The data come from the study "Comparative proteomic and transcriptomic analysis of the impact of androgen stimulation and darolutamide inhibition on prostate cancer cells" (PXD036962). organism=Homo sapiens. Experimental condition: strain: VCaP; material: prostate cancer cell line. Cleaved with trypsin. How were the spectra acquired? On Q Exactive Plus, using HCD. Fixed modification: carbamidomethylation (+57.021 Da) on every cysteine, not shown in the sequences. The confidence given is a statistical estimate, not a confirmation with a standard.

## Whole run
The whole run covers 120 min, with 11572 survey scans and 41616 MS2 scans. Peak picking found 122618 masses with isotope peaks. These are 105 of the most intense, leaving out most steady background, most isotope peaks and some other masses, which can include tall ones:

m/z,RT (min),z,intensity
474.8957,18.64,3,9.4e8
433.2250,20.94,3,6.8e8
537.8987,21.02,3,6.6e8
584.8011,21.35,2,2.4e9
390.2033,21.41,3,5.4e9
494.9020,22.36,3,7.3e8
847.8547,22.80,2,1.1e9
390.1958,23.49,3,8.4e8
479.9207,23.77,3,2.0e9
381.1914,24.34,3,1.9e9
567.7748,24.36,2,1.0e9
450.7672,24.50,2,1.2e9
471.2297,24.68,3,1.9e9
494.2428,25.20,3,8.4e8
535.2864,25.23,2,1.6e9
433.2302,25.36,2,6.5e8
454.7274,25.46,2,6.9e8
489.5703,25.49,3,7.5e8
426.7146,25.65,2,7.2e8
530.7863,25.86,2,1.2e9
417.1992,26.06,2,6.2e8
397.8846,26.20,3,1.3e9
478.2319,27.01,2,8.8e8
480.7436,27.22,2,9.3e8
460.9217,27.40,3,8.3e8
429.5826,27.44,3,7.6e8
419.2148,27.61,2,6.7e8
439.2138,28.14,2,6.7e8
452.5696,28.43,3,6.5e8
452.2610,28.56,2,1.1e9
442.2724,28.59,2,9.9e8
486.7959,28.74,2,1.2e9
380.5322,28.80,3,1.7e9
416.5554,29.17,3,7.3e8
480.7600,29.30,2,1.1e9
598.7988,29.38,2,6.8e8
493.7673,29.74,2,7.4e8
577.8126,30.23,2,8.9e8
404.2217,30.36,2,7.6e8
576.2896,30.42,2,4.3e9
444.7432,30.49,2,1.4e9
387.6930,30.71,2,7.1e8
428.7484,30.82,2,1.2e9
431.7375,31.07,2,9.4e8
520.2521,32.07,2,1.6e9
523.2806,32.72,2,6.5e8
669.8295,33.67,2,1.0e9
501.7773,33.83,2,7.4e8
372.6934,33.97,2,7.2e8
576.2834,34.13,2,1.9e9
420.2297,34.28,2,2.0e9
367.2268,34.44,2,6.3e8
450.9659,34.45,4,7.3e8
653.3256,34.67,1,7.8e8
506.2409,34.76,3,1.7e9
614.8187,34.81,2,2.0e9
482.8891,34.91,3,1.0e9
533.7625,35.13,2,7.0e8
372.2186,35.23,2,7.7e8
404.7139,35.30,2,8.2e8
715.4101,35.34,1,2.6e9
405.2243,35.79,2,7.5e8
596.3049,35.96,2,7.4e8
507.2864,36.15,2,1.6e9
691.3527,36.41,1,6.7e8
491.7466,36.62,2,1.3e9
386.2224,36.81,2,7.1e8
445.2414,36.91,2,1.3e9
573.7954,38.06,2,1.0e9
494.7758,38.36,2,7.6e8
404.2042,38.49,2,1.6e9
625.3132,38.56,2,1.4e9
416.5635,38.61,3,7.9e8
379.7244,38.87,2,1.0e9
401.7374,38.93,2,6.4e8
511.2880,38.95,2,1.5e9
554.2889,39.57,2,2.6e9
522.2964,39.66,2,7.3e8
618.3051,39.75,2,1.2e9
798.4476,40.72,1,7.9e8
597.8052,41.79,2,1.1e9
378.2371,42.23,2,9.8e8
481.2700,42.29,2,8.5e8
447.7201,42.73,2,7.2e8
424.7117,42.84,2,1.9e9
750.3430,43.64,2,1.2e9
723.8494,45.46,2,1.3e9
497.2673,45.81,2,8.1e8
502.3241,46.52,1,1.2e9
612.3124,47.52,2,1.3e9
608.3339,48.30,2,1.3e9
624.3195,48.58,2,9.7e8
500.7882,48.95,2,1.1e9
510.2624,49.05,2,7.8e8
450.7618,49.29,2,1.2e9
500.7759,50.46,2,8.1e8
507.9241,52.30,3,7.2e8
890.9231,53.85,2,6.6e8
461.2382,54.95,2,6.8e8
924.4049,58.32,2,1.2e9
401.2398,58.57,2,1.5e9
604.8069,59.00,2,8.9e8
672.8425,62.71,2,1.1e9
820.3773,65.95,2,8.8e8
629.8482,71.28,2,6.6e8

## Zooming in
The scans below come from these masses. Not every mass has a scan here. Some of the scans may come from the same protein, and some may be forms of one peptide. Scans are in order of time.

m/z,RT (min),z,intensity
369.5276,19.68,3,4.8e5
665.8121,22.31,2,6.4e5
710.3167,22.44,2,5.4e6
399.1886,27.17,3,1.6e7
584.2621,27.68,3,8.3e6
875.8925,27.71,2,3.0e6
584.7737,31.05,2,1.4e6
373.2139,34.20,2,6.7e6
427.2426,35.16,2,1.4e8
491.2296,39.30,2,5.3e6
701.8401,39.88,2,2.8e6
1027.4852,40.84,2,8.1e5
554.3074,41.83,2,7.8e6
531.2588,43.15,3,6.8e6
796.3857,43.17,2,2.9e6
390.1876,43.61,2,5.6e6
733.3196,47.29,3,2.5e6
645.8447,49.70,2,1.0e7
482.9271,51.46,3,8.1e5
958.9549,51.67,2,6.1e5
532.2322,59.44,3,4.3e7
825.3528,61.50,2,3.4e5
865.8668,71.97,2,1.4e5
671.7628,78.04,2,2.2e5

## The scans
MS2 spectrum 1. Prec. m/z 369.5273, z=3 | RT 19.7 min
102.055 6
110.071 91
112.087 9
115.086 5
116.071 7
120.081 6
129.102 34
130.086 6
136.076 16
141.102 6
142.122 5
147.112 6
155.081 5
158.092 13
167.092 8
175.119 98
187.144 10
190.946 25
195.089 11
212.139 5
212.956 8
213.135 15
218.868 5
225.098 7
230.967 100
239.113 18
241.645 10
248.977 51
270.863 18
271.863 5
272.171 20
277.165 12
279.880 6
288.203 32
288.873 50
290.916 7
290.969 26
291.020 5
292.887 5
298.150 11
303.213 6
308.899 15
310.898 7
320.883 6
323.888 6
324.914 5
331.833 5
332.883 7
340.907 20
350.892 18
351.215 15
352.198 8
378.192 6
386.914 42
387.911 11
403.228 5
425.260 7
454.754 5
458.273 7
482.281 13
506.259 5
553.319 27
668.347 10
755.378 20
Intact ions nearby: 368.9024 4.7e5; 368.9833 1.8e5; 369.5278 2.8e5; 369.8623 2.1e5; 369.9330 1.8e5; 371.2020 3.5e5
Suggested sequence: ITHSN(deam)AGHLR (0.99)
What each peak is:
102.055 6 unknown
110.071 91 imm. H
112.087 9 imm. R-17
115.086 5 unknown
116.071 7 unknown
120.081 6 unknown
129.102 34 unknown
130.086 6 unknown
136.076 16 unknown
141.102 6 unknown
142.122 5 unknown
147.112 6 unknown
155.081 5 unknown
158.092 13 y1-17
167.092 8 unknown
175.119 98 y1
187.144 10 a2
190.946 25 unknown
195.089 11 unknown
212.139 5 unknown
212.956 8 unknown
213.135 15 y3^2+
218.868 5 unknown
225.098 7 unknown
230.967 100 unknown
239.113 18 unknown
241.645 10 y4^2+
248.977 51 unknown
270.863 18 unknown
271.863 5 unknown
272.171 20 unknown
277.165 12 y5^2+
279.880 6 unknown
288.203 32 y2
288.873 50 unknown
290.916 7 unknown
290.969 26 unknown
291.020 5 unknown
292.887 5 unknown
298.150 11 y8^3+
303.213 6 unknown
308.899 15 unknown
310.898 7 unknown
320.883 6 unknown
323.888 6 unknown
324.914 5 unknown
331.833 5 y9^3+
332.883 7 unknown
340.907 20 unknown
350.892 18 unknown
351.215 15 unknown
352.198 8 b3
378.192 6 y7^2+
386.914 42 unknown
387.911 11 unknown
403.228 5 unknown
425.260 7 y3
454.754 5 unknown
458.273 7 unknown
482.281 13 y4
506.259 5 unknown
553.319 27 y5
668.347 10 y6
755.378 20 y7

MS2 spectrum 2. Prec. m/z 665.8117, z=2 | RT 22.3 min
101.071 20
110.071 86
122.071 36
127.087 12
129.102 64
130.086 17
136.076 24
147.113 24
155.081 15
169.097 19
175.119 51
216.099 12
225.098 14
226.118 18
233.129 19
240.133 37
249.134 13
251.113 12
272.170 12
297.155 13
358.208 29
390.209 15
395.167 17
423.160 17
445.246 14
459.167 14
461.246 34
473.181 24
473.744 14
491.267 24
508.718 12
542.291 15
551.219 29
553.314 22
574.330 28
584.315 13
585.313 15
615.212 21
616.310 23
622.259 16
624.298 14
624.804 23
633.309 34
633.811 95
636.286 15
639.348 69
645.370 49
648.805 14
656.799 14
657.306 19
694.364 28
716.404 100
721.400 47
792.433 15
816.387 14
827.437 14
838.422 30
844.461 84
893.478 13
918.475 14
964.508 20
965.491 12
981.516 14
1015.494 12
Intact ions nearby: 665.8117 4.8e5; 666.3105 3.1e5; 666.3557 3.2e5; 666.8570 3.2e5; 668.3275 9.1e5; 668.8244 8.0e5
Suggested sequence: (fo)-SM(ox)SHQAAIASQR (0.70); or SM(ox)S(fo)HQAAIASQR (0.10); or S(fo)M(ox)SHQAAIASQR (0.05)
The doubt is over which residue is modified.
What each peak is (best match):
101.071 20 imm. Q
110.071 86 imm. H
122.071 36 unknown
127.087 12 unknown
129.102 64 unknown
130.086 17 unknown
136.076 24 unknown
147.113 24 unknown
155.081 15 unknown
169.097 19 unknown
175.119 51 y1
216.099 12 unknown
225.098 14 unknown
226.118 18 unknown
233.129 19 unknown
240.133 37 unknown
249.134 13 unknown
251.113 12 unknown
272.170 12 unknown
297.155 13 unknown
358.208 29 unknown
390.209 15 y3
395.167 17 unknown
423.160 17 b4-64
445.246 14 unknown
459.167 14 unknown
461.246 34 y4
473.181 24 unknown
473.744 14 unknown
491.267 24 y9^2+
508.718 12 unknown
542.291 15 unknown
551.219 29 b5-64
553.314 22 unknown
574.330 28 y5
584.315 13 unknown
585.313 15 unknown
615.212 21 b5
616.310 23 unknown
622.259 16 b6-64
624.298 14 unknown
624.804 23 unknown
633.309 34 unknown
633.811 95 parent-64^2+
636.286 15 unknown
639.348 69 unknown
645.370 49 y6
648.805 14 unknown
656.799 14 parent-18^2+
657.306 19 parent-18^2+ M+1
694.364 28 unknown
716.404 100 y7
721.400 47 unknown
792.433 15 unknown
816.387 14 unknown
827.437 14 y8-17
838.422 30 unknown
844.461 84 y8
893.478 13 unknown
918.475 14 unknown
964.508 20 unknown
965.491 12 unknown
981.516 14 y9
1015.494 12 unknown

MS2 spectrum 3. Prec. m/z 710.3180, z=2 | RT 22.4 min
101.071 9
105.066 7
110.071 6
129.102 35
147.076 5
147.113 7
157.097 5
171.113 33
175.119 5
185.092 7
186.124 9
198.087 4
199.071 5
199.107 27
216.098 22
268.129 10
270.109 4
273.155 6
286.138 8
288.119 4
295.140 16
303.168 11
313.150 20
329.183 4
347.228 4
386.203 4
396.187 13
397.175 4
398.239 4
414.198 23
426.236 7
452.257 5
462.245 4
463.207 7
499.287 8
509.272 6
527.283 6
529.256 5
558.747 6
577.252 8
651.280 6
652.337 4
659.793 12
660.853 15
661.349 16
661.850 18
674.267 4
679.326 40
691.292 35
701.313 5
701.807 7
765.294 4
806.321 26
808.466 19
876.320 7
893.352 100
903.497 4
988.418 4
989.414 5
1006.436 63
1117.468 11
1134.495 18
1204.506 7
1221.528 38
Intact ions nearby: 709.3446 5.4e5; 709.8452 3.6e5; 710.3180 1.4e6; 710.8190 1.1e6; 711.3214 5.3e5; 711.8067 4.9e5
Suggested sequence: TPSQLSDNNCRQ (0.99)
What each peak is:
101.071 9 imm. Q
105.066 7 unknown
110.071 6 unknown
129.102 35 unknown
147.076 5 y1
147.113 7 unknown
157.097 5 internal-PS-28
171.113 33 a2
175.119 5 unknown
185.092 7 internal-PS
186.124 9 unknown
198.087 4 internal-SQ-18
199.071 5 unknown
199.107 27 b2
216.098 22 internal-SQ
268.129 10 b3-18
270.109 4 unknown
273.155 6 unknown
286.138 8 b3
288.119 4 unknown
295.140 16 internal-PSQ-18
303.168 11 unknown
313.150 20 internal-PSQ
329.183 4 internal-SQL
347.228 4 unknown
386.203 4 a4
396.187 13 b4-18
397.175 4 b4-17
398.239 4 unknown
414.198 23 b4
426.236 7 internal-PSQL
452.257 5 unknown
462.245 4 unknown
463.207 7 y3
499.287 8 a5
509.272 6 b5-18
527.283 6 b5
529.256 5 unknown
558.747 6 y9-18^2+
577.252 8 y4
651.280 6 y11-17^2+
652.337 4 unknown
659.793 12 y11^2+
660.853 15 unknown
661.349 16 unknown
661.850 18 unknown
674.267 4 y5-17
679.326 40 unknown
691.292 35 y5
701.313 5 parent-18^2+
701.807 7 parent-17^2+
765.294 4 unknown
806.321 26 y6
808.466 19 unknown
876.320 7 y7-17
893.352 100 y7
903.497 4 unknown
988.418 4 y8-18
989.414 5 y8-17
1006.436 63 y8
1117.468 11 unknown
1134.495 18 y9
1204.506 7 y10-17
1221.528 38 y10

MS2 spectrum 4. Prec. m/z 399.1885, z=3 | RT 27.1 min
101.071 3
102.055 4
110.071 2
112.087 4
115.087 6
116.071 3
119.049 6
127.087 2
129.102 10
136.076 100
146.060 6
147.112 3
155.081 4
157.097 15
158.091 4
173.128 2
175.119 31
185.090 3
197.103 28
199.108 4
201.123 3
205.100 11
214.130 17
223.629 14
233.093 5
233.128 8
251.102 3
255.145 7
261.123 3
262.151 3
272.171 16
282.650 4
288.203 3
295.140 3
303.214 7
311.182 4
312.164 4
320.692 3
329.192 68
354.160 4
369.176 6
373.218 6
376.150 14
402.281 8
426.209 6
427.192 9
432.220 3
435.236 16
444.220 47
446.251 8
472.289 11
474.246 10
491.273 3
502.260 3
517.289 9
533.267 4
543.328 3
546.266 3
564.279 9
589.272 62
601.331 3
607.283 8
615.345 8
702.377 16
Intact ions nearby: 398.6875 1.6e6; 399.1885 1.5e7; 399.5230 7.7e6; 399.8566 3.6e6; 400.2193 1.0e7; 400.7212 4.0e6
Suggested sequence: GRPYDYN(deam)GPR (0.99)
What each peak is:
101.071 3 unknown
102.055 4 unknown
110.071 2 unknown
112.087 4 imm. R-17
115.087 6 unknown
116.071 3 unknown
119.049 6 unknown
127.087 2 internal-GP-28
129.102 10 unknown
136.076 100 imm. Y
146.060 6 unknown
147.112 3 unknown
155.081 4 internal-GP
157.097 15 unknown
158.091 4 y1-17
173.128 2 unknown
175.119 31 y1
185.090 3 unknown
197.103 28 b2-17
199.108 4 unknown
201.123 3 unknown
205.100 11 unknown
214.130 17 b2
223.629 14 unknown
233.093 5 unknown
233.128 8 internal-PY-28
251.102 3 unknown
255.145 7 y2-17
261.123 3 internal-PY
262.151 3 unknown
272.171 16 y2
282.650 4 unknown
288.203 3 unknown
295.140 3 b5^2+
303.214 7 unknown
311.182 4 b3
312.164 4 y3-17
320.692 3 unknown
329.192 68 y3
354.160 4 unknown
369.176 6 unknown
373.218 6 unknown
376.150 14 internal-PYD
402.281 8 unknown
426.209 6 y4-18
427.192 9 y4-17
432.220 3 unknown
435.236 16 unknown
444.220 47 y4
446.251 8 a4
472.289 11 unknown
474.246 10 b4
491.273 3 unknown
502.260 3 unknown
517.289 9 unknown
533.267 4 unknown
543.328 3 unknown
546.266 3 unknown
564.279 9 unknown
589.272 62 b5
601.331 3 unknown
607.283 8 y5
615.345 8 unknown
702.377 16 unknown

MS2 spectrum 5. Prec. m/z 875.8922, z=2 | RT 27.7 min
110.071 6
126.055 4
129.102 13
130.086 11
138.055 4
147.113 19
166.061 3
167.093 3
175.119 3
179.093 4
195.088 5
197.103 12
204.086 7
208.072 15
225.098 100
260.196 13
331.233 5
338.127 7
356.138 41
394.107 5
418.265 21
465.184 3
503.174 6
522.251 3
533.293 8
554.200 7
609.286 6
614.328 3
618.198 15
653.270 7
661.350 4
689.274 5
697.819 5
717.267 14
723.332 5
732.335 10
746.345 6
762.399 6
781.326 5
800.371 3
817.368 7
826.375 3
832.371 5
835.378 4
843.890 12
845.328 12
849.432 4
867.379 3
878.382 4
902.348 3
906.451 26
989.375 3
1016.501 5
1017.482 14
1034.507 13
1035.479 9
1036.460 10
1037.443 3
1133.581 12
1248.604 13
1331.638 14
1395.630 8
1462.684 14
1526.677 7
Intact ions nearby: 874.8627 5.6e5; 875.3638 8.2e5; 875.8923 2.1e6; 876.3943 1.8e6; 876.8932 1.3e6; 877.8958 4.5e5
Suggested sequence: SHMM(ox)DVQGSTQDSAIK (0.99)
What each peak is:
110.071 6 imm. H
126.055 4 unknown
129.102 13 y1-18
130.086 11 y1-17
138.055 4 unknown
147.113 19 y1
166.061 3 unknown
167.093 3 unknown
175.119 3 unknown
179.093 4 unknown
195.088 5 unknown
197.103 12 a2
204.086 7 unknown
208.072 15 unknown
225.098 100 b2
260.196 13 y2
331.233 5 y3
338.127 7 b3-18
356.138 41 b3
394.107 5 internal-MM(ox)D
418.265 21 y4
465.184 3 unknown
503.174 6 b4
522.251 3 unknown
533.293 8 y5
554.200 7 b5-64
609.286 6 unknown
614.328 3 unknown
618.198 15 b5
653.270 7 b6-64
661.350 4 y6
689.274 5 a6
697.819 5 unknown
717.267 14 b6
723.332 5 unknown
732.335 10 unknown
746.345 6 unknown
762.399 6 y7
781.326 5 b7-64
800.371 3 y15-64^2+
817.368 7 unknown
826.375 3 unknown
832.371 5 y15^2+
835.378 4 unknown
843.890 12 parent-64^2+
845.328 12 b7
849.432 4 y8
867.379 3 parent-17^2+
878.382 4 unknown
902.348 3 b8
906.451 26 y9
989.375 3 b9
1016.501 5 y10-18
1017.482 14 y10-17
1034.507 13 y10
1035.479 9 unknown
1036.460 10 unknown
1037.443 3 unknown
1133.581 12 y11
1248.604 13 y12
1331.638 14 y13-64
1395.630 8 y13
1462.684 14 y14-64
1526.677 7 y14

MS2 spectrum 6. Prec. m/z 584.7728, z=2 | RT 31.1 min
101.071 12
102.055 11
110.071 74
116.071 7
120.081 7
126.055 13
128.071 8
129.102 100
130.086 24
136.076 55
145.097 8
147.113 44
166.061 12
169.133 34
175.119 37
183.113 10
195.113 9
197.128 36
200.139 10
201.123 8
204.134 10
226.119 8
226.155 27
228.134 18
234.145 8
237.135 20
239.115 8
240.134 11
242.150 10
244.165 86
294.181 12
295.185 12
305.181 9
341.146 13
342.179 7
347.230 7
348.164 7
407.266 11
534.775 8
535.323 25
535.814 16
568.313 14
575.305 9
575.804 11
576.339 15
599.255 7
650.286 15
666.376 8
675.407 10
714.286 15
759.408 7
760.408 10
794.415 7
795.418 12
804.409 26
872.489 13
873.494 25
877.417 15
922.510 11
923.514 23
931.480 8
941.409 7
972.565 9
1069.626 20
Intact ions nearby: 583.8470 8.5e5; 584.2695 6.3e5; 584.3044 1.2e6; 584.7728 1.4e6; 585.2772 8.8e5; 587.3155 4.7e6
Suggested sequence: INNIDNM(ox)YR (0.90)
What each peak is:
101.071 12 unknown
102.055 11 unknown
110.071 74 unknown
116.071 7 unknown
120.081 7 unknown
126.055 13 unknown
128.071 8 unknown
129.102 100 unknown
130.086 24 unknown
136.076 55 imm. Y
145.097 8 unknown
147.113 44 unknown
166.061 12 unknown
169.133 34 unknown
175.119 37 y1
183.113 10 unknown
195.113 9 unknown
197.128 36 unknown
200.139 10 a2
201.123 8 unknown
204.134 10 unknown
226.119 8 unknown
226.155 27 unknown
228.134 18 b2
234.145 8 unknown
237.135 20 unknown
239.115 8 unknown
240.134 11 unknown
242.150 10 unknown
244.165 86 unknown
294.181 12 unknown
295.185 12 unknown
305.181 9 unknown
341.146 13 unknown
342.179 7 b3
347.230 7 unknown
348.164 7 unknown
407.266 11 unknown
534.775 8 unknown
535.323 25 unknown
535.814 16 unknown
568.313 14 unknown
575.305 9 unknown
575.804 11 unknown
576.339 15 unknown
599.255 7 y4
650.286 15 y5-64
666.376 8 unknown
675.407 10 unknown
714.286 15 y5
759.408 7 unknown
760.408 10 unknown
794.415 7 unknown
795.418 12 unknown
804.409 26 unknown
872.489 13 unknown
873.494 25 unknown
877.417 15 y7-64
922.510 11 unknown
923.514 23 unknown
931.480 8 unknown
941.409 7 y7
972.565 9 unknown
1069.626 20 unknown

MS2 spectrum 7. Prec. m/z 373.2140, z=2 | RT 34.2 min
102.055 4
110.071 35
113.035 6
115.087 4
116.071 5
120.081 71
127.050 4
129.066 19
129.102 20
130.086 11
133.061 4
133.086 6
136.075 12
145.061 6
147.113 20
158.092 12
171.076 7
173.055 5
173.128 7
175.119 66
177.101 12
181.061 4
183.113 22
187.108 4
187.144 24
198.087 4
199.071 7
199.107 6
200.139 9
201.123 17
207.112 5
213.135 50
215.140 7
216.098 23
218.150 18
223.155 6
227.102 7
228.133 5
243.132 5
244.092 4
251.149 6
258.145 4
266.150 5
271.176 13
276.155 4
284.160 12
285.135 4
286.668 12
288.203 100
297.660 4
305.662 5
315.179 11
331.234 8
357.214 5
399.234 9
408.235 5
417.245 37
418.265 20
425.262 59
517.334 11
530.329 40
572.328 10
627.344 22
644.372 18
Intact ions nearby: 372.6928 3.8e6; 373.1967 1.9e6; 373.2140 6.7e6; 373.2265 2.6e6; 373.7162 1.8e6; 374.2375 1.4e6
Suggested sequence: AGSLELR (0.40); or GGTLELR (0.30); or other (0.30)
More than one sequence is compatible with the scan.
What each peak is (best match):
102.055 4 imm. E
110.071 35 unknown
113.035 6 unknown
115.087 4 unknown
116.071 5 unknown
120.081 71 unknown
127.050 4 unknown
129.066 19 b2
129.102 20 unknown
130.086 11 unknown
133.061 4 unknown
133.086 6 unknown
136.075 12 unknown
145.061 6 unknown
147.113 20 unknown
158.092 12 y1-17
171.076 7 unknown
173.055 5 unknown
173.128 7 unknown
175.119 66 y1
177.101 12 unknown
181.061 4 unknown
183.113 22 unknown
187.108 4 unknown
187.144 24 unknown
198.087 4 b3-18
199.071 7 unknown
199.107 6 unknown
200.139 9 unknown
201.123 17 unknown
207.112 5 unknown
213.135 50 unknown
215.140 7 unknown
216.098 23 b3
218.150 18 unknown
223.155 6 unknown
227.102 7 unknown
228.133 5 unknown
243.132 5 unknown
244.092 4 unknown
251.149 6 unknown
258.145 4 internal-GSL
266.150 5 unknown
271.176 13 y2-17
276.155 4 unknown
284.160 12 unknown
285.135 4 unknown
286.668 12 unknown
288.203 100 y2
297.660 4 unknown
305.662 5 unknown
315.179 11 unknown
331.234 8 unknown
357.214 5 unknown
399.234 9 y3-18
408.235 5 unknown
417.245 37 y3
418.265 20 unknown
425.262 59 unknown
517.334 11 unknown
530.329 40 y4
572.328 10 unknown
627.344 22 unknown
644.372 18 unknown

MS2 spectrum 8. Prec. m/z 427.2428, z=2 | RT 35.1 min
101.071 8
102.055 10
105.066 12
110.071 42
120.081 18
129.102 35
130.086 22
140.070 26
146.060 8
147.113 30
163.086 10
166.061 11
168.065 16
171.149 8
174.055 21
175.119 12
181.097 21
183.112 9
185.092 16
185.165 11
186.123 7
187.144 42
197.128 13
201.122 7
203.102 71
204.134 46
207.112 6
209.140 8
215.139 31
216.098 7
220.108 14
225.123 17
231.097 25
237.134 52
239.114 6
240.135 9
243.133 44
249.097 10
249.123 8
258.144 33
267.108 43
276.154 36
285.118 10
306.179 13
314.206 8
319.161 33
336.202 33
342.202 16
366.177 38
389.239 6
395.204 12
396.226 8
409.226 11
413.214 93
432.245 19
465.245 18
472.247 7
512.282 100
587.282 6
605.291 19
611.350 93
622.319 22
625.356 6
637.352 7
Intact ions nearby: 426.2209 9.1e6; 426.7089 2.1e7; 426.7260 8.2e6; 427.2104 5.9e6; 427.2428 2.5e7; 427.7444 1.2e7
Suggested sequence: (fo)-TLVVHEK (0.85); or other (0.15)
What each peak is:
101.071 8 unknown
102.055 10 a1
105.066 12 unknown
110.071 42 imm. H
120.081 18 unknown
129.102 35 y1-18
130.086 22 y1-17
140.070 26 unknown
146.060 8 unknown
147.113 30 y1
163.086 10 unknown
166.061 11 unknown
168.065 16 unknown
171.149 8 unknown
174.055 21 unknown
175.119 12 unknown
181.097 21 unknown
183.112 9 unknown
185.092 16 unknown
185.165 11 unknown
186.123 7 unknown
187.144 42 unknown
197.128 13 unknown
201.122 7 unknown
203.102 71 unknown
204.134 46 unknown
207.112 6 unknown
209.140 8 internal-VH-28
215.139 31 a2
216.098 7 unknown
220.108 14 unknown
225.123 17 b2-18
231.097 25 unknown
237.134 52 internal-VH
239.114 6 internal-HE-28
240.135 9 unknown
243.133 44 b2
249.097 10 internal-HE-18
249.123 8 unknown
258.144 33 y2-18
267.108 43 internal-HE
276.154 36 y2
285.118 10 unknown
306.179 13 y5^2+
314.206 8 a3
319.161 33 unknown
336.202 33 internal-VVH
342.202 16 b3
366.177 38 internal-VHE
389.239 6 unknown
395.204 12 y3-18
396.226 8 unknown
409.226 11 unknown
413.214 93 y3
432.245 19 unknown
465.245 18 internal-VVHE
472.247 7 unknown
512.282 100 y4
587.282 6 unknown
605.291 19 unknown
611.350 93 y5
622.319 22 unknown
625.356 6 unknown
637.352 7 unknown

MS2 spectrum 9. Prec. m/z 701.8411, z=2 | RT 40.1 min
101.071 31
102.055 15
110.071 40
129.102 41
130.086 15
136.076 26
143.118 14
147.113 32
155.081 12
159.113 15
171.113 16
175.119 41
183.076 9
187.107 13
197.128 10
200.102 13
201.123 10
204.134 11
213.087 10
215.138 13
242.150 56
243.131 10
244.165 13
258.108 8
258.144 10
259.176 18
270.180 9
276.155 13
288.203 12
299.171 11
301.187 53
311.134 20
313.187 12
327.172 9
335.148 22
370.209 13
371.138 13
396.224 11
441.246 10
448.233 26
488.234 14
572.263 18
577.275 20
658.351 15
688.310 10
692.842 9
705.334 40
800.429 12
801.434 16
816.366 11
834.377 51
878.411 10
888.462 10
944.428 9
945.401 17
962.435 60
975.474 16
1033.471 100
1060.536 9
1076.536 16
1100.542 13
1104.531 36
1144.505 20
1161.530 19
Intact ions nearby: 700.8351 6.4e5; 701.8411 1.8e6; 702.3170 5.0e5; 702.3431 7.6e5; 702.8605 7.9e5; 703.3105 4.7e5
Suggested sequence: AGLQAQEQELCR (0.99)
What each peak is:
101.071 31 a2
102.055 15 imm. E
110.071 40 unknown
129.102 41 unknown
130.086 15 unknown
136.076 26 unknown
143.118 14 internal-GL-28
147.113 32 unknown
155.081 12 unknown
159.113 15 unknown
171.113 16 internal-GL
175.119 41 y1
183.076 9 unknown
187.107 13 unknown
197.128 10 unknown
200.102 13 internal-QA
201.123 10 unknown
204.134 11 unknown
213.087 10 unknown
215.138 13 internal-EL-28
242.150 56 b3
243.131 10 internal-EL
244.165 13 unknown
258.108 8 internal-QE
258.144 10 unknown
259.176 18 unknown
270.180 9 unknown
276.155 13 unknown
288.203 12 unknown
299.171 11 internal-GLQ
301.187 53 unknown
311.134 20 unknown
313.187 12 internal-LQA
327.172 9 unknown
335.148 22 y2
370.209 13 b4
371.138 13 unknown
396.224 11 unknown
441.246 10 b5
448.233 26 y3
488.234 14 unknown
572.263 18 y9-18^2+
577.275 20 y4
658.351 15 unknown
688.310 10 y5-17
692.842 9 unknown
705.334 40 y5
800.429 12 unknown
801.434 16 unknown
816.366 11 y6-18
834.377 51 y6
878.411 10 unknown
888.462 10 unknown
944.428 9 y7-18
945.401 17 y7-17
962.435 60 y7
975.474 16 unknown
1033.471 100 y8
1060.536 9 unknown
1076.536 16 unknown
1100.542 13 unknown
1104.531 36 unknown
1144.505 20 y9-17
1161.530 19 y9

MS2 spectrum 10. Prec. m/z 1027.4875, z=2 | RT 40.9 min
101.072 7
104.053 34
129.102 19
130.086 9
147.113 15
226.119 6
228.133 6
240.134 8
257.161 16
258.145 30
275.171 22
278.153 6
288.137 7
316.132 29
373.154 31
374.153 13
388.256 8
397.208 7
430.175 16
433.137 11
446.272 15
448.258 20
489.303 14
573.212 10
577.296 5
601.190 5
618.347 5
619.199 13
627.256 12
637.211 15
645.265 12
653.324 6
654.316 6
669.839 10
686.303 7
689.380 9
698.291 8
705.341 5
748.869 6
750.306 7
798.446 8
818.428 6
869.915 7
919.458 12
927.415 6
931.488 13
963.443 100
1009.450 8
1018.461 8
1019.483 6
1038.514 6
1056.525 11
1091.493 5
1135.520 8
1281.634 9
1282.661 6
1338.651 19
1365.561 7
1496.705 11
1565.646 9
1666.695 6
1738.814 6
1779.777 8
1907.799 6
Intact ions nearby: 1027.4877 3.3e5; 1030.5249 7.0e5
Suggested sequence: (fo)-GVMGGQSAGPQHTEAETIQK (0.90)
What each peak is:
101.072 7 imm. Q
104.053 34 imm. M
129.102 19 y1-18
130.086 9 y1-17
147.113 15 y1
226.119 6 internal-PQ
228.133 6 unknown
240.134 8 unknown
257.161 16 y2-18
258.145 30 y2-17
275.171 22 y2
278.153 6 unknown
288.137 7 a3
316.132 29 b3
373.154 31 b4
374.153 13 unknown
388.256 8 y3
397.208 7 unknown
430.175 16 b5
433.137 11 unknown
446.272 15 unknown
448.258 20 unknown
489.303 14 y4
573.212 10 unknown
577.296 5 unknown
601.190 5 unknown
618.347 5 y5
619.199 13 unknown
627.256 12 b7-18
637.211 15 unknown
645.265 12 b7
653.324 6 unknown
654.316 6 unknown
669.839 10 y12^2+
686.303 7 unknown
689.380 9 y6
698.291 8 b8-18
705.341 5 y13^2+
748.869 6 y14^2+
750.306 7 unknown
798.446 8 unknown
818.428 6 y7
869.915 7 y17^2+
919.458 12 y8
927.415 6 unknown
931.488 13 unknown
963.443 100 unknown
1009.450 8 unknown
1018.461 8 parent-18^2+
1019.483 6 unknown
1038.514 6 y9-18
1056.525 11 y9
1091.493 5 unknown
1135.520 8 unknown
1281.634 9 y11
1282.661 6 unknown
1338.651 19 y12
1365.561 7 b14
1496.705 11 y14
1565.646 9 b16
1666.695 6 b17
1738.814 6 y17
1779.777 8 b18
1907.799 6 unknown

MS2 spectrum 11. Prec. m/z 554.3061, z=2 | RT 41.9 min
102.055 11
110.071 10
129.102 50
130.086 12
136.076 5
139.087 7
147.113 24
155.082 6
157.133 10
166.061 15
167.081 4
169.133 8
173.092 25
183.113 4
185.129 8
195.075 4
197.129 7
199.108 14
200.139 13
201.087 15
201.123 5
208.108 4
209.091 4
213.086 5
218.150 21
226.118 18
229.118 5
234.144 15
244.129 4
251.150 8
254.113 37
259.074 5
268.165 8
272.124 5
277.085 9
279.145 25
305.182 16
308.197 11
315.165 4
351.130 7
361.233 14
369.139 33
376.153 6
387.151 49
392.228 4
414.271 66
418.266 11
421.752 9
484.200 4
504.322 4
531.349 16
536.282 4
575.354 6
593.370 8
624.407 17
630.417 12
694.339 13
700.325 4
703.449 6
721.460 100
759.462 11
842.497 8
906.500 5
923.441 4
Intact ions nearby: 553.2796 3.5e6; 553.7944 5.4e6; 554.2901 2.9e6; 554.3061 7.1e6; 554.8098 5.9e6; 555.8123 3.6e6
Suggested sequence: (fo)-DKDPPIPVAK (0.85); or other (0.15)
What each peak is:
102.055 11 unknown
110.071 10 unknown
129.102 50 y1-18
130.086 12 y1-17
136.076 5 unknown
139.087 7 unknown
147.113 24 y1
155.082 6 unknown
157.133 10 unknown
166.061 15 unknown
167.081 4 unknown
169.133 8 internal-PV-28
173.092 25 unknown
183.113 4 unknown
185.129 8 unknown
195.075 4 unknown
197.129 7 internal-PV
199.108 14 unknown
200.139 13 y2-18
201.087 15 unknown
201.123 5 y2-17
208.108 4 unknown
209.091 4 unknown
213.086 5 internal-DP
218.150 21 y2
226.118 18 unknown
229.118 5 unknown
234.144 15 unknown
244.129 4 a2
251.150 8 unknown
254.113 37 b2-18
259.074 5 unknown
268.165 8 internal-PVA
272.124 5 b2
277.085 9 unknown
279.145 25 unknown
305.182 16 unknown
308.197 11 internal-PPI
315.165 4 unknown
351.130 7 unknown
361.233 14 y7^2+
369.139 33 b3-18
376.153 6 unknown
387.151 49 b3
392.228 4 unknown
414.271 66 y4
418.266 11 unknown
421.752 9 unknown
484.200 4 b4
504.322 4 unknown
531.349 16 unknown
536.282 4 unknown
575.354 6 internal-PPIPVA
593.370 8 unknown
624.407 17 y6
630.417 12 unknown
694.339 13 b6
700.325 4 unknown
703.449 6 unknown
721.460 100 y7
759.462 11 unknown
842.497 8 unknown
906.500 5 unknown
923.441 4 unknown

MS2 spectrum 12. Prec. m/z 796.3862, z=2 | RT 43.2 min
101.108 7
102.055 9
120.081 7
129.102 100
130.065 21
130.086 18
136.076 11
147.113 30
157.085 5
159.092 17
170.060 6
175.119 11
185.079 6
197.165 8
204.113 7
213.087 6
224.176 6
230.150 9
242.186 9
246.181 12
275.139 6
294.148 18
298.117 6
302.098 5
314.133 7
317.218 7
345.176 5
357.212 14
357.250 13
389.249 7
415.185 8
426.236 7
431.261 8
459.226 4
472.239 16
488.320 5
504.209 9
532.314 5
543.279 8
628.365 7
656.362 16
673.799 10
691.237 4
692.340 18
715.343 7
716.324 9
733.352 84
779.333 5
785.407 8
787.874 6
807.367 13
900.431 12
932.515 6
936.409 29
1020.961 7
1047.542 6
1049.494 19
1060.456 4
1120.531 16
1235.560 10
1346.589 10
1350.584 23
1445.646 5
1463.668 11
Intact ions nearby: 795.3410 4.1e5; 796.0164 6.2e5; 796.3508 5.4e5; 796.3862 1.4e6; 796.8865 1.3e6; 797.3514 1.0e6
Suggested sequence: KLDDAIEDCTNAVK (0.99)
What each peak is:
101.108 7 a1
102.055 9 imm. E
120.081 7 unknown
129.102 100 y1-18
130.065 21 unknown
130.086 18 y1-17
136.076 11 unknown
147.113 30 y1
157.085 5 unknown
159.092 17 unknown
170.060 6 unknown
175.119 11 unknown
185.079 6 unknown
197.165 8 unknown
204.113 7 unknown
213.087 6 unknown
224.176 6 b2-18
230.150 9 unknown
242.186 9 b2
246.181 12 y2
275.139 6 unknown
294.148 18 unknown
298.117 6 unknown
302.098 5 internal-DDA
314.133 7 unknown
317.218 7 y3
345.176 5 unknown
357.212 14 b3
357.250 13 unknown
389.249 7 unknown
415.185 8 internal-LDDA
426.236 7 unknown
431.261 8 y4
459.226 4 unknown
472.239 16 b4
488.320 5 unknown
504.209 9 unknown
532.314 5 y5
543.279 8 b5
628.365 7 a6
656.362 16 b6
673.799 10 b12^2+
691.237 4 unknown
692.340 18 y6
715.343 7 unknown
716.324 9 unknown
733.352 84 unknown
779.333 5 unknown
785.407 8 b7
787.874 6 parent-17^2+
807.367 13 y7
900.431 12 b8
932.515 6 unknown
936.409 29 y8
1020.961 7 unknown
1047.542 6 unknown
1049.494 19 y9
1060.456 4 b9
1120.531 16 y10
1235.560 10 y11
1346.589 10 b12
1350.584 23 y12
1445.646 5 b13
1463.668 11 y13

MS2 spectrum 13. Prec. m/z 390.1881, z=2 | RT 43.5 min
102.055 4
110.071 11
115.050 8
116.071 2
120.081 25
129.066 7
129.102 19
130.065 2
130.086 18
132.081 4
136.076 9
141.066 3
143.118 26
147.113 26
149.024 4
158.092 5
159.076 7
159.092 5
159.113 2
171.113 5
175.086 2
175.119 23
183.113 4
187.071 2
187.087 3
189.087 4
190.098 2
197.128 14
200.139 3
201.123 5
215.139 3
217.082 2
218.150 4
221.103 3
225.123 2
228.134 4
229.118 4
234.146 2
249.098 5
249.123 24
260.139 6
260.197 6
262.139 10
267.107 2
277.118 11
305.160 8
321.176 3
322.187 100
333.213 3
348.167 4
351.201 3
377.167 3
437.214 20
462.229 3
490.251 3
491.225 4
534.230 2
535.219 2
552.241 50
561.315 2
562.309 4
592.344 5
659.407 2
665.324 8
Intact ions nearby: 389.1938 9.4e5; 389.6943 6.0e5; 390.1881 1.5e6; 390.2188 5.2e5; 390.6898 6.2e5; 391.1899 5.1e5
Suggested sequence: GGLDDFR (0.99)
What each peak is:
102.055 4 unknown
110.071 11 unknown
115.050 8 b2
116.071 2 unknown
120.081 25 imm. F
129.066 7 unknown
129.102 19 unknown
130.065 2 unknown
130.086 18 unknown
132.081 4 unknown
136.076 9 unknown
141.066 3 unknown
143.118 26 internal-GL-28
147.113 26 unknown
149.024 4 unknown
158.092 5 y1-17
159.076 7 unknown
159.092 5 unknown
159.113 2 unknown
171.113 5 internal-GL
175.086 2 unknown
175.119 23 y1
183.113 4 unknown
187.071 2 unknown
187.087 3 unknown
189.087 4 unknown
190.098 2 unknown
197.128 14 unknown
200.139 3 a3
201.123 5 internal-LD-28
215.139 3 unknown
217.082 2 unknown
218.150 4 unknown
221.103 3 unknown
225.123 2 unknown
228.134 4 b3
229.118 4 internal-LD
234.146 2 unknown
249.098 5 unknown
249.123 24 unknown
260.139 6 unknown
260.197 6 unknown
262.139 10 unknown
267.107 2 unknown
277.118 11 unknown
305.160 8 y2-17
321.176 3 unknown
322.187 100 y2
333.213 3 unknown
348.167 4 unknown
351.201 3 unknown
377.167 3 unknown
437.214 20 y3
462.229 3 unknown
490.251 3 unknown
491.225 4 unknown
534.230 2 y4-18
535.219 2 y4-17
552.241 50 y4
561.315 2 unknown
562.309 4 unknown
592.344 5 unknown
659.407 2 unknown
665.324 8 y5

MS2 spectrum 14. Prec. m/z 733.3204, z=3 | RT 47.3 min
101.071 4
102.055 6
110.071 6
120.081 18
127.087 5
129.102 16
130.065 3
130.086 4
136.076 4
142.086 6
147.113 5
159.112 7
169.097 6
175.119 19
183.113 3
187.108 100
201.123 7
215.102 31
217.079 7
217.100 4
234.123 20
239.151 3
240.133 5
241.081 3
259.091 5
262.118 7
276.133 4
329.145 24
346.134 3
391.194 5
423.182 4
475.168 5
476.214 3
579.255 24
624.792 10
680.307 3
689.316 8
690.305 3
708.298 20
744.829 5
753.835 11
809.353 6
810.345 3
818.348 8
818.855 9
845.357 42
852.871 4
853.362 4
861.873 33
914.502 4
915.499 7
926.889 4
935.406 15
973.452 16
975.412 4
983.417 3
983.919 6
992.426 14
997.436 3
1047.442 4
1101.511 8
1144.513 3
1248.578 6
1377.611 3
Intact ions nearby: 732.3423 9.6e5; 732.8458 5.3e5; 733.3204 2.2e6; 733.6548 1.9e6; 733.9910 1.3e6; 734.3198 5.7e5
Suggested sequence: DVNFSEEEFQKHEGMSER (0.99)
What each peak is:
101.071 4 imm. Q
102.055 6 imm. E
110.071 6 imm. H
120.081 18 imm. F
127.087 5 unknown
129.102 16 unknown
130.065 3 unknown
130.086 4 unknown
136.076 4 unknown
142.086 6 unknown
147.113 5 unknown
159.112 7 unknown
169.097 6 unknown
175.119 19 y1
183.113 3 unknown
187.108 100 a2
201.123 7 unknown
215.102 31 b2
217.079 7 internal-SE
217.100 4 unknown
234.123 20 internal-NF-28
239.151 3 unknown
240.133 5 unknown
241.081 3 internal-EE-18
259.091 5 internal-EE
262.118 7 internal-NF
276.133 4 internal-FQ
329.145 24 b3
346.134 3 unknown
391.194 5 y3
423.182 4 y7^2+
475.168 5 internal-SEEE
476.214 3 b4
579.255 24 y5
624.792 10 y10^2+
680.307 3 y11-18^2+
689.316 8 y11^2+
690.305 3 unknown
708.298 20 y6
744.829 5 y12-18^2+
753.835 11 y12^2+
809.353 6 y13-18^2+
810.345 3 b13^2+
818.348 8 unknown
818.855 9 unknown
845.357 42 y7
852.871 4 y14-18^2+
853.362 4 y14-17^2+
861.873 33 y14^2+
914.502 4 unknown
915.499 7 unknown
926.889 4 y15-17^2+
935.406 15 y15^2+
973.452 16 y8
975.412 4 unknown
983.417 3 y16-18^2+
983.919 6 y16-17^2+
992.426 14 y16^2+
997.436 3 unknown
1047.442 4 unknown
1101.511 8 y9
1144.513 3 unknown
1248.578 6 y10
1377.611 3 y11

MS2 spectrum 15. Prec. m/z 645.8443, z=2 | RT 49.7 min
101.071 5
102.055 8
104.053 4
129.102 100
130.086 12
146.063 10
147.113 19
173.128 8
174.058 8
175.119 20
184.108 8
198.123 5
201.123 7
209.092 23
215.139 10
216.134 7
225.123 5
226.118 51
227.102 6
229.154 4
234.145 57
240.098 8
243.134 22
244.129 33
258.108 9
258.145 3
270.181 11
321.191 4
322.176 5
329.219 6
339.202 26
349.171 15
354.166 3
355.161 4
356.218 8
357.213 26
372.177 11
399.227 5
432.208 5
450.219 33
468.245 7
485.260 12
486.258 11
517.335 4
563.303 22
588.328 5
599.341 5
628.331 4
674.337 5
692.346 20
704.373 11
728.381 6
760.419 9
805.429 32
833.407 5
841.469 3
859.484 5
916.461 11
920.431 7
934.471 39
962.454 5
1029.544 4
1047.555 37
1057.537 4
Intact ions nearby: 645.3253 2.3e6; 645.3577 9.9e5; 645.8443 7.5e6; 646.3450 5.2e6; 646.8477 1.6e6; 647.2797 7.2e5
Suggested sequence: DKLELEITDSK (0.99)
What each peak is:
101.071 5 unknown
102.055 8 imm. E
104.053 4 unknown
129.102 100 y1-18
130.086 12 y1-17
146.063 10 unknown
147.113 19 y1
173.128 8 unknown
174.058 8 unknown
175.119 20 unknown
184.108 8 unknown
198.123 5 unknown
201.123 7 unknown
209.092 23 unknown
215.139 10 internal-IT
216.134 7 a2
225.123 5 internal-LE-18
226.118 51 b2-18
227.102 6 b2-17
229.154 4 unknown
234.145 57 y2
240.098 8 unknown
243.134 22 internal-LE
244.129 33 b2
258.108 9 unknown
258.145 3 unknown
270.181 11 unknown
321.191 4 unknown
322.176 5 unknown
329.219 6 a3
339.202 26 b3-18
349.171 15 y3
354.166 3 internal-ELE-18
355.161 4 unknown
356.218 8 internal-LEL
357.213 26 b3
372.177 11 internal-ELE
399.227 5 unknown
432.208 5 y4-18
450.219 33 y4
468.245 7 b4-18
485.260 12 internal-LELE
486.258 11 b4
517.335 4 unknown
563.303 22 y5
588.328 5 y10^2+
599.341 5 b5
628.331 4 unknown
674.337 5 y6-18
692.346 20 y6
704.373 11 unknown
728.381 6 b6
760.419 9 unknown
805.429 32 y7
833.407 5 unknown
841.469 3 b7
859.484 5 unknown
916.461 11 y8-18
920.431 7 unknown
934.471 39 y8
962.454 5 unknown
1029.544 4 y9-18
1047.555 37 y9
1057.537 4 b9

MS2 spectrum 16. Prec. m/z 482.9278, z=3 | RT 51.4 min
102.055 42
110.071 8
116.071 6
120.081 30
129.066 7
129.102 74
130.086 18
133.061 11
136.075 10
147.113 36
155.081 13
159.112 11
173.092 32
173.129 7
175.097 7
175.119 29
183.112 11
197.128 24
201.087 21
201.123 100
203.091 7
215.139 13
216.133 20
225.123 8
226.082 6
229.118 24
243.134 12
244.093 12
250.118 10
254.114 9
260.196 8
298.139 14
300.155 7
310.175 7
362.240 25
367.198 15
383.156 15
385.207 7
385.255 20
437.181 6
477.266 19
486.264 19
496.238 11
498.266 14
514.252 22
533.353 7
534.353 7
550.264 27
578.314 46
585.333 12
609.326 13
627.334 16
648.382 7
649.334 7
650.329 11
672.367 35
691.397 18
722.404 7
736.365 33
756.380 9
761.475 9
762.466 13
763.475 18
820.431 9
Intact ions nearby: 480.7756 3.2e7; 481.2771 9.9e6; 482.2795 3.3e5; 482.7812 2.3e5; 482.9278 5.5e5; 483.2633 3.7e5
Suggested sequence: (fo)-DKLELEITDSKK (0.85); or other (0.15)
What each peak is:
102.055 42 imm. E
110.071 8 unknown
116.071 6 unknown
120.081 30 unknown
129.066 7 unknown
129.102 74 y1-18
130.086 18 y1-17
133.061 11 unknown
136.075 10 unknown
147.113 36 y1
155.081 13 unknown
159.112 11 unknown
173.092 32 unknown
173.129 7 unknown
175.097 7 unknown
175.119 29 unknown
183.112 11 unknown
197.128 24 unknown
201.087 21 unknown
201.123 100 unknown
203.091 7 unknown
215.139 13 unknown
216.133 20 unknown
225.123 8 unknown
226.082 6 unknown
229.118 24 unknown
243.134 12 unknown
244.093 12 unknown
250.118 10 unknown
254.114 9 b2-18
260.196 8 unknown
298.139 14 unknown
300.155 7 unknown
310.175 7 unknown
362.240 25 y3
367.198 15 b3-18
383.156 15 unknown
385.207 7 b3
385.255 20 unknown
437.181 6 unknown
477.266 19 y4
486.264 19 unknown
496.238 11 b4-18
498.266 14 unknown
514.252 22 b4
533.353 7 unknown
534.353 7 unknown
550.264 27 unknown
578.314 46 y5
585.333 12 unknown
609.326 13 b5-18
627.334 16 b5
648.382 7 unknown
649.334 7 unknown
650.329 11 unknown
672.367 35 unknown
691.397 18 y6
722.404 7 unknown
736.365 33 unknown
756.380 9 b6
761.475 9 unknown
762.466 13 unknown
763.475 18 unknown
820.431 9 unknown

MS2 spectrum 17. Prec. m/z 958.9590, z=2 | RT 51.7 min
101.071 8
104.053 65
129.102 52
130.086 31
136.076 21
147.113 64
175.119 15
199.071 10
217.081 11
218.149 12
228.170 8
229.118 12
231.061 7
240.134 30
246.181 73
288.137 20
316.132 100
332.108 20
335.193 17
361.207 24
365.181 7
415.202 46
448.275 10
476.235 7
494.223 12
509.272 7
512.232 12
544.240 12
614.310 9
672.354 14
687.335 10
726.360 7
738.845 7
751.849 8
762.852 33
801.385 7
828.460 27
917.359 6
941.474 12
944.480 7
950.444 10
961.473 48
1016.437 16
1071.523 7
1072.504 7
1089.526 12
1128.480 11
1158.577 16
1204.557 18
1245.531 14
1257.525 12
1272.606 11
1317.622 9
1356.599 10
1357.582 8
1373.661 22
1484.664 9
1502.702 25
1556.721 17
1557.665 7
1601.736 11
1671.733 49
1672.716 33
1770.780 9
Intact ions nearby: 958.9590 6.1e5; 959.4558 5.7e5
Suggested sequence: (fo)-VGMVETNSQDRPVDDVK (0.90)
What each peak is:
101.071 8 imm. Q
104.053 65 imm. M
129.102 52 y1-18
130.086 31 y1-17
136.076 21 unknown
147.113 64 y1
175.119 15 unknown
199.071 10 unknown
217.081 11 unknown
218.149 12 unknown
228.170 8 y2-18
229.118 12 internal-VE
231.061 7 internal-DD
240.134 30 unknown
246.181 73 y2
288.137 20 a3
316.132 100 b3
332.108 20 unknown
335.193 17 unknown
361.207 24 y3
365.181 7 unknown
415.202 46 b4
448.275 10 unknown
476.235 7 y4
494.223 12 unknown
509.272 7 unknown
512.232 12 unknown
544.240 12 b5
614.310 9 unknown
672.354 14 y6
687.335 10 y12^2+
726.360 7 unknown
738.845 7 unknown
751.849 8 y13^2+
762.852 33 unknown
801.385 7 y14^2+
828.460 27 y7
917.359 6 unknown
941.474 12 unknown
944.480 7 unknown
950.444 10 parent-17^2+
961.473 48 unknown
1016.437 16 unknown
1071.523 7 y9
1072.504 7 unknown
1089.526 12 unknown
1128.480 11 unknown
1158.577 16 y10
1204.557 18 unknown
1245.531 14 b11
1257.525 12 unknown
1272.606 11 y11
1317.622 9 unknown
1356.599 10 unknown
1357.582 8 unknown
1373.661 22 y12
1484.664 9 unknown
1502.702 25 y13
1556.721 17 b14
1557.665 7 unknown
1601.736 11 unknown
1671.733 49 b15
1672.716 33 unknown
1770.780 9 b16

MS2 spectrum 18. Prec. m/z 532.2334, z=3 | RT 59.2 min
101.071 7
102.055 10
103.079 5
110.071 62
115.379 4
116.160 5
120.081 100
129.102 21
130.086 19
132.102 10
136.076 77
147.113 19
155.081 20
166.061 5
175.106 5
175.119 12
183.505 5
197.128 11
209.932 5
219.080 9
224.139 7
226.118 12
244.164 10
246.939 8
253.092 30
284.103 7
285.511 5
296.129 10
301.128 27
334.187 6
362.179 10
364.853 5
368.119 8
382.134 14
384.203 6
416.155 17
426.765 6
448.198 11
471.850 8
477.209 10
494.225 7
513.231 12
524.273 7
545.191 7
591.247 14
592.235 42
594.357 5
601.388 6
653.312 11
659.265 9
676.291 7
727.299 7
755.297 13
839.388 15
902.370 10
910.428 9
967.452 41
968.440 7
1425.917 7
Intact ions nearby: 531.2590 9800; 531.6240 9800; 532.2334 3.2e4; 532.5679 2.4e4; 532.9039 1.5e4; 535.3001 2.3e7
Suggested sequence: unidentified

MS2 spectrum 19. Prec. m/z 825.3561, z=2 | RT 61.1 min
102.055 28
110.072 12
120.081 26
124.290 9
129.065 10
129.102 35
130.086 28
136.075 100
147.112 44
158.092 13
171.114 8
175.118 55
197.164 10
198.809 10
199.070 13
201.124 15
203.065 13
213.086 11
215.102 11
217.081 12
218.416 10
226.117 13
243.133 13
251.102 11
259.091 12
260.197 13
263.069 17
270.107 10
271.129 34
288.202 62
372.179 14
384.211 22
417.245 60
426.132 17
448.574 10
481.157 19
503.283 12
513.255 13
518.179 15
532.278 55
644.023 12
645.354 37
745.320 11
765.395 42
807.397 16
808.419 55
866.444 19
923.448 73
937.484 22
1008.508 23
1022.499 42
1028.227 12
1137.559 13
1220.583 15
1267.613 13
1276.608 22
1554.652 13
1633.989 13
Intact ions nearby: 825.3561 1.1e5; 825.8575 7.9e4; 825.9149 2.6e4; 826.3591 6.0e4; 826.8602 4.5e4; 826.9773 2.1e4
Suggested sequence: SDYDM(ox)VDYLN(deam)ELR (0.99)
What each peak is:
102.055 28 imm. E
110.072 12 unknown
120.081 26 unknown
124.290 9 unknown
129.065 10 unknown
129.102 35 unknown
130.086 28 unknown
136.075 100 imm. Y
147.112 44 unknown
158.092 13 y1-17
171.114 8 unknown
175.118 55 y1
197.164 10 unknown
198.809 10 unknown
199.070 13 unknown
201.124 15 unknown
203.065 13 b2
213.086 11 unknown
215.102 11 internal-VD
217.081 12 unknown
218.416 10 unknown
226.117 13 unknown
243.133 13 internal-EL
251.102 11 unknown
259.091 12 unknown
260.197 13 unknown
263.069 17 internal-DM(ox)
270.107 10 unknown
271.129 34 unknown
288.202 62 y2
372.179 14 unknown
384.211 22 unknown
417.245 60 y3
426.132 17 internal-YDM(ox)
448.574 10 unknown
481.157 19 b4
503.283 12 unknown
513.255 13 unknown
518.179 15 unknown
532.278 55 y4
644.023 12 unknown
645.354 37 y5
745.320 11 unknown
765.395 42 unknown
807.397 16 unknown
808.419 55 y6
866.444 19 unknown
923.448 73 y7
937.484 22 unknown
1008.508 23 unknown
1022.499 42 unknown
1028.227 12 unknown
1137.559 13 unknown
1220.583 15 y10-64
1267.613 13 unknown
1276.608 22 unknown
1554.652 13 unknown
1633.989 13 unknown

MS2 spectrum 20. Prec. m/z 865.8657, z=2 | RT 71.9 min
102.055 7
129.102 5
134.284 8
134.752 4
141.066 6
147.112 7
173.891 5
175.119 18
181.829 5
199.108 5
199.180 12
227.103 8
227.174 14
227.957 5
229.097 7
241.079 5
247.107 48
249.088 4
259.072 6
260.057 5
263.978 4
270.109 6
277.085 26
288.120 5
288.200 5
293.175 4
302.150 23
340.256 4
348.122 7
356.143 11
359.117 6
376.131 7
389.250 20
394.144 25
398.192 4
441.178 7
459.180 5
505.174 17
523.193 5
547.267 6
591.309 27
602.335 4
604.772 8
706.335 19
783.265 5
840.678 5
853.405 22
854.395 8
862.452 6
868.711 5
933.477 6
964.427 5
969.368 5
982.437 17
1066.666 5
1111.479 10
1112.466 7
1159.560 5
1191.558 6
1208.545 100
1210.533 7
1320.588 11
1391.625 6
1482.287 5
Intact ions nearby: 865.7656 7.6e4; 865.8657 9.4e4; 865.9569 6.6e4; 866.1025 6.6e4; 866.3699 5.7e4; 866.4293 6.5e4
Suggested sequence: (fo)-FAM(ox)EPEEFDSDTLR (0.65); or other (0.35)
What each peak is:
102.055 7 imm. E
129.102 5 unknown
134.284 8 unknown
134.752 4 unknown
141.066 6 unknown
147.112 7 unknown
173.891 5 unknown
175.119 18 y1
181.829 5 unknown
199.108 5 internal-EP-28
199.180 12 unknown
227.103 8 internal-EP
227.174 14 unknown
227.957 5 unknown
229.097 7 b2-18
241.079 5 unknown
247.107 48 b2
249.088 4 internal-M(ox)E-28
259.072 6 internal-M(ox)E-18
260.057 5 unknown
263.978 4 unknown
270.109 6 unknown
277.085 26 internal-M(ox)E
288.120 5 unknown
288.200 5 y2
293.175 4 unknown
302.150 23 unknown
340.256 4 unknown
348.122 7 internal-AM(ox)E
356.143 11 internal-EPE
359.117 6 unknown
376.131 7 b3-18
389.250 20 y3
394.144 25 b3
398.192 4 unknown
441.178 7 unknown
459.180 5 unknown
505.174 17 b4-18
523.193 5 b4
547.267 6 unknown
591.309 27 y5
602.335 4 unknown
604.772 8 y10^2+
706.335 19 y6
783.265 5 unknown
840.678 5 unknown
853.405 22 y7
854.395 8 unknown
862.452 6 unknown
868.711 5 unknown
933.477 6 unknown
964.427 5 y8-18
969.368 5 unknown
982.437 17 y8
1066.666 5 unknown
1111.479 10 y9
1112.466 7 unknown
1159.560 5 unknown
1191.558 6 unknown
1208.545 100 y10
1210.533 7 unknown
1320.588 11 unknown
1391.625 6 unknown
1482.287 5 unknown

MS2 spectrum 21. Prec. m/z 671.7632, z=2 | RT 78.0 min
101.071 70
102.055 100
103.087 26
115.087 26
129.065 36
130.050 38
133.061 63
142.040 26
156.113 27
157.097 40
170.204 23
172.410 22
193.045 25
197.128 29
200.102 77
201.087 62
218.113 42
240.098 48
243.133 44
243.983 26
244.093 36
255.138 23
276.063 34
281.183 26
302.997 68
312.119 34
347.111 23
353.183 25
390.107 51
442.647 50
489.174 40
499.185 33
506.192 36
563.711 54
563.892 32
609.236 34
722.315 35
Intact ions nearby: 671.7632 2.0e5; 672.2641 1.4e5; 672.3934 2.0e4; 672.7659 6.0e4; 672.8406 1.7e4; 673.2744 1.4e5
Suggested sequence: none found

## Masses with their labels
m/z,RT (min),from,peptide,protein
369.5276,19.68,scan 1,ITHSN(deam)AGHLR,GPSM1
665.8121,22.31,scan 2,(fo)-SM(ox)SHQAAIASQR (site uncertain),VPS26B
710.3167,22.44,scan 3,TPSQLSDNNCRQ,VPS26B
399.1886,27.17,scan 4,GRPYDYN(deam)GPR,PDIA4
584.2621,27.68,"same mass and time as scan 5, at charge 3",SHMM(ox)DVQGSTQDSAIK,PDIA4
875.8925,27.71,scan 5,SHMM(ox)DVQGSTQDSAIK,PDIA4
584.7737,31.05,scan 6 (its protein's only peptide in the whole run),INNIDNM(ox)YR,TRMT5 (rests on one peptide)
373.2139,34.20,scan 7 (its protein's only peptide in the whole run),AGSLELR (only a guess),"ARAP1, if the peptide is right (rests on one peptide)"
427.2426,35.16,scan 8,(fo)-TLVVHEK,SOD1
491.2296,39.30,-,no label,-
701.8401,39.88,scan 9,AGLQAQEQELCR,CDC42BPG
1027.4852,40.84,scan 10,(fo)-GVMGGQSAGPQHTEAETIQK,USO1
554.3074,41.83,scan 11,(fo)-DKDPPIPVAK,PDIA4
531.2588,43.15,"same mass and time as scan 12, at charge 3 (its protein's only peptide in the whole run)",KLDDAIEDCTNAVK,DNAJC7 (rests on one peptide)
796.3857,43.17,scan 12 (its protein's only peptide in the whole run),KLDDAIEDCTNAVK,DNAJC7 (rests on one peptide)
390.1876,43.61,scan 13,GGLDDFR,CDC42BPG
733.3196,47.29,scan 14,DVNFSEEEFQKHEGMSER,RILPL1
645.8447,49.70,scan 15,DKLELEITDSK,USO1
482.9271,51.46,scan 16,(fo)-DKLELEITDSKK,USO1
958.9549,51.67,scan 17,(fo)-VGMVETNSQDRPVDDVK,PPIL1
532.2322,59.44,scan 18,no label,-
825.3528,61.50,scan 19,SDYDM(ox)VDYLN(deam)ELR,KPNB1
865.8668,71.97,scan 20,(fo)-FAM(ox)EPEEFDSDTLR (uncertain),"PDIA4, if the peptide is right"
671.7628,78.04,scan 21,no label,-

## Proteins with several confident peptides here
- Scans 2 and 3: 2 peptides of Vacuolar protein sorting-associated protein 26B (VPS26B, Q4G0F5). These scans cover residues 302-313 and 325-336 of its 336 residues.
- Scans 4, 5 and 11: 3 peptides of Protein disulfide-isomerase A4 (PDIA4, P13667). These scans cover residues 110-119, 261-270 and 371-386 of its 645 residues. Scan 20 may belong here too.
- Scans 9 and 13: 2 peptides of Serine/threonine-protein kinase MRCK gamma (CDC42BPG, Q6DT37). These scans cover residues 326-332 and 503-514 of its 1551 residues.
- Scans 10, 15 and 16: 3 peptides of General vesicular transport factor p115 (USO1, O60763). These scans cover residues 6-25 and 893-904 of its 962 residues.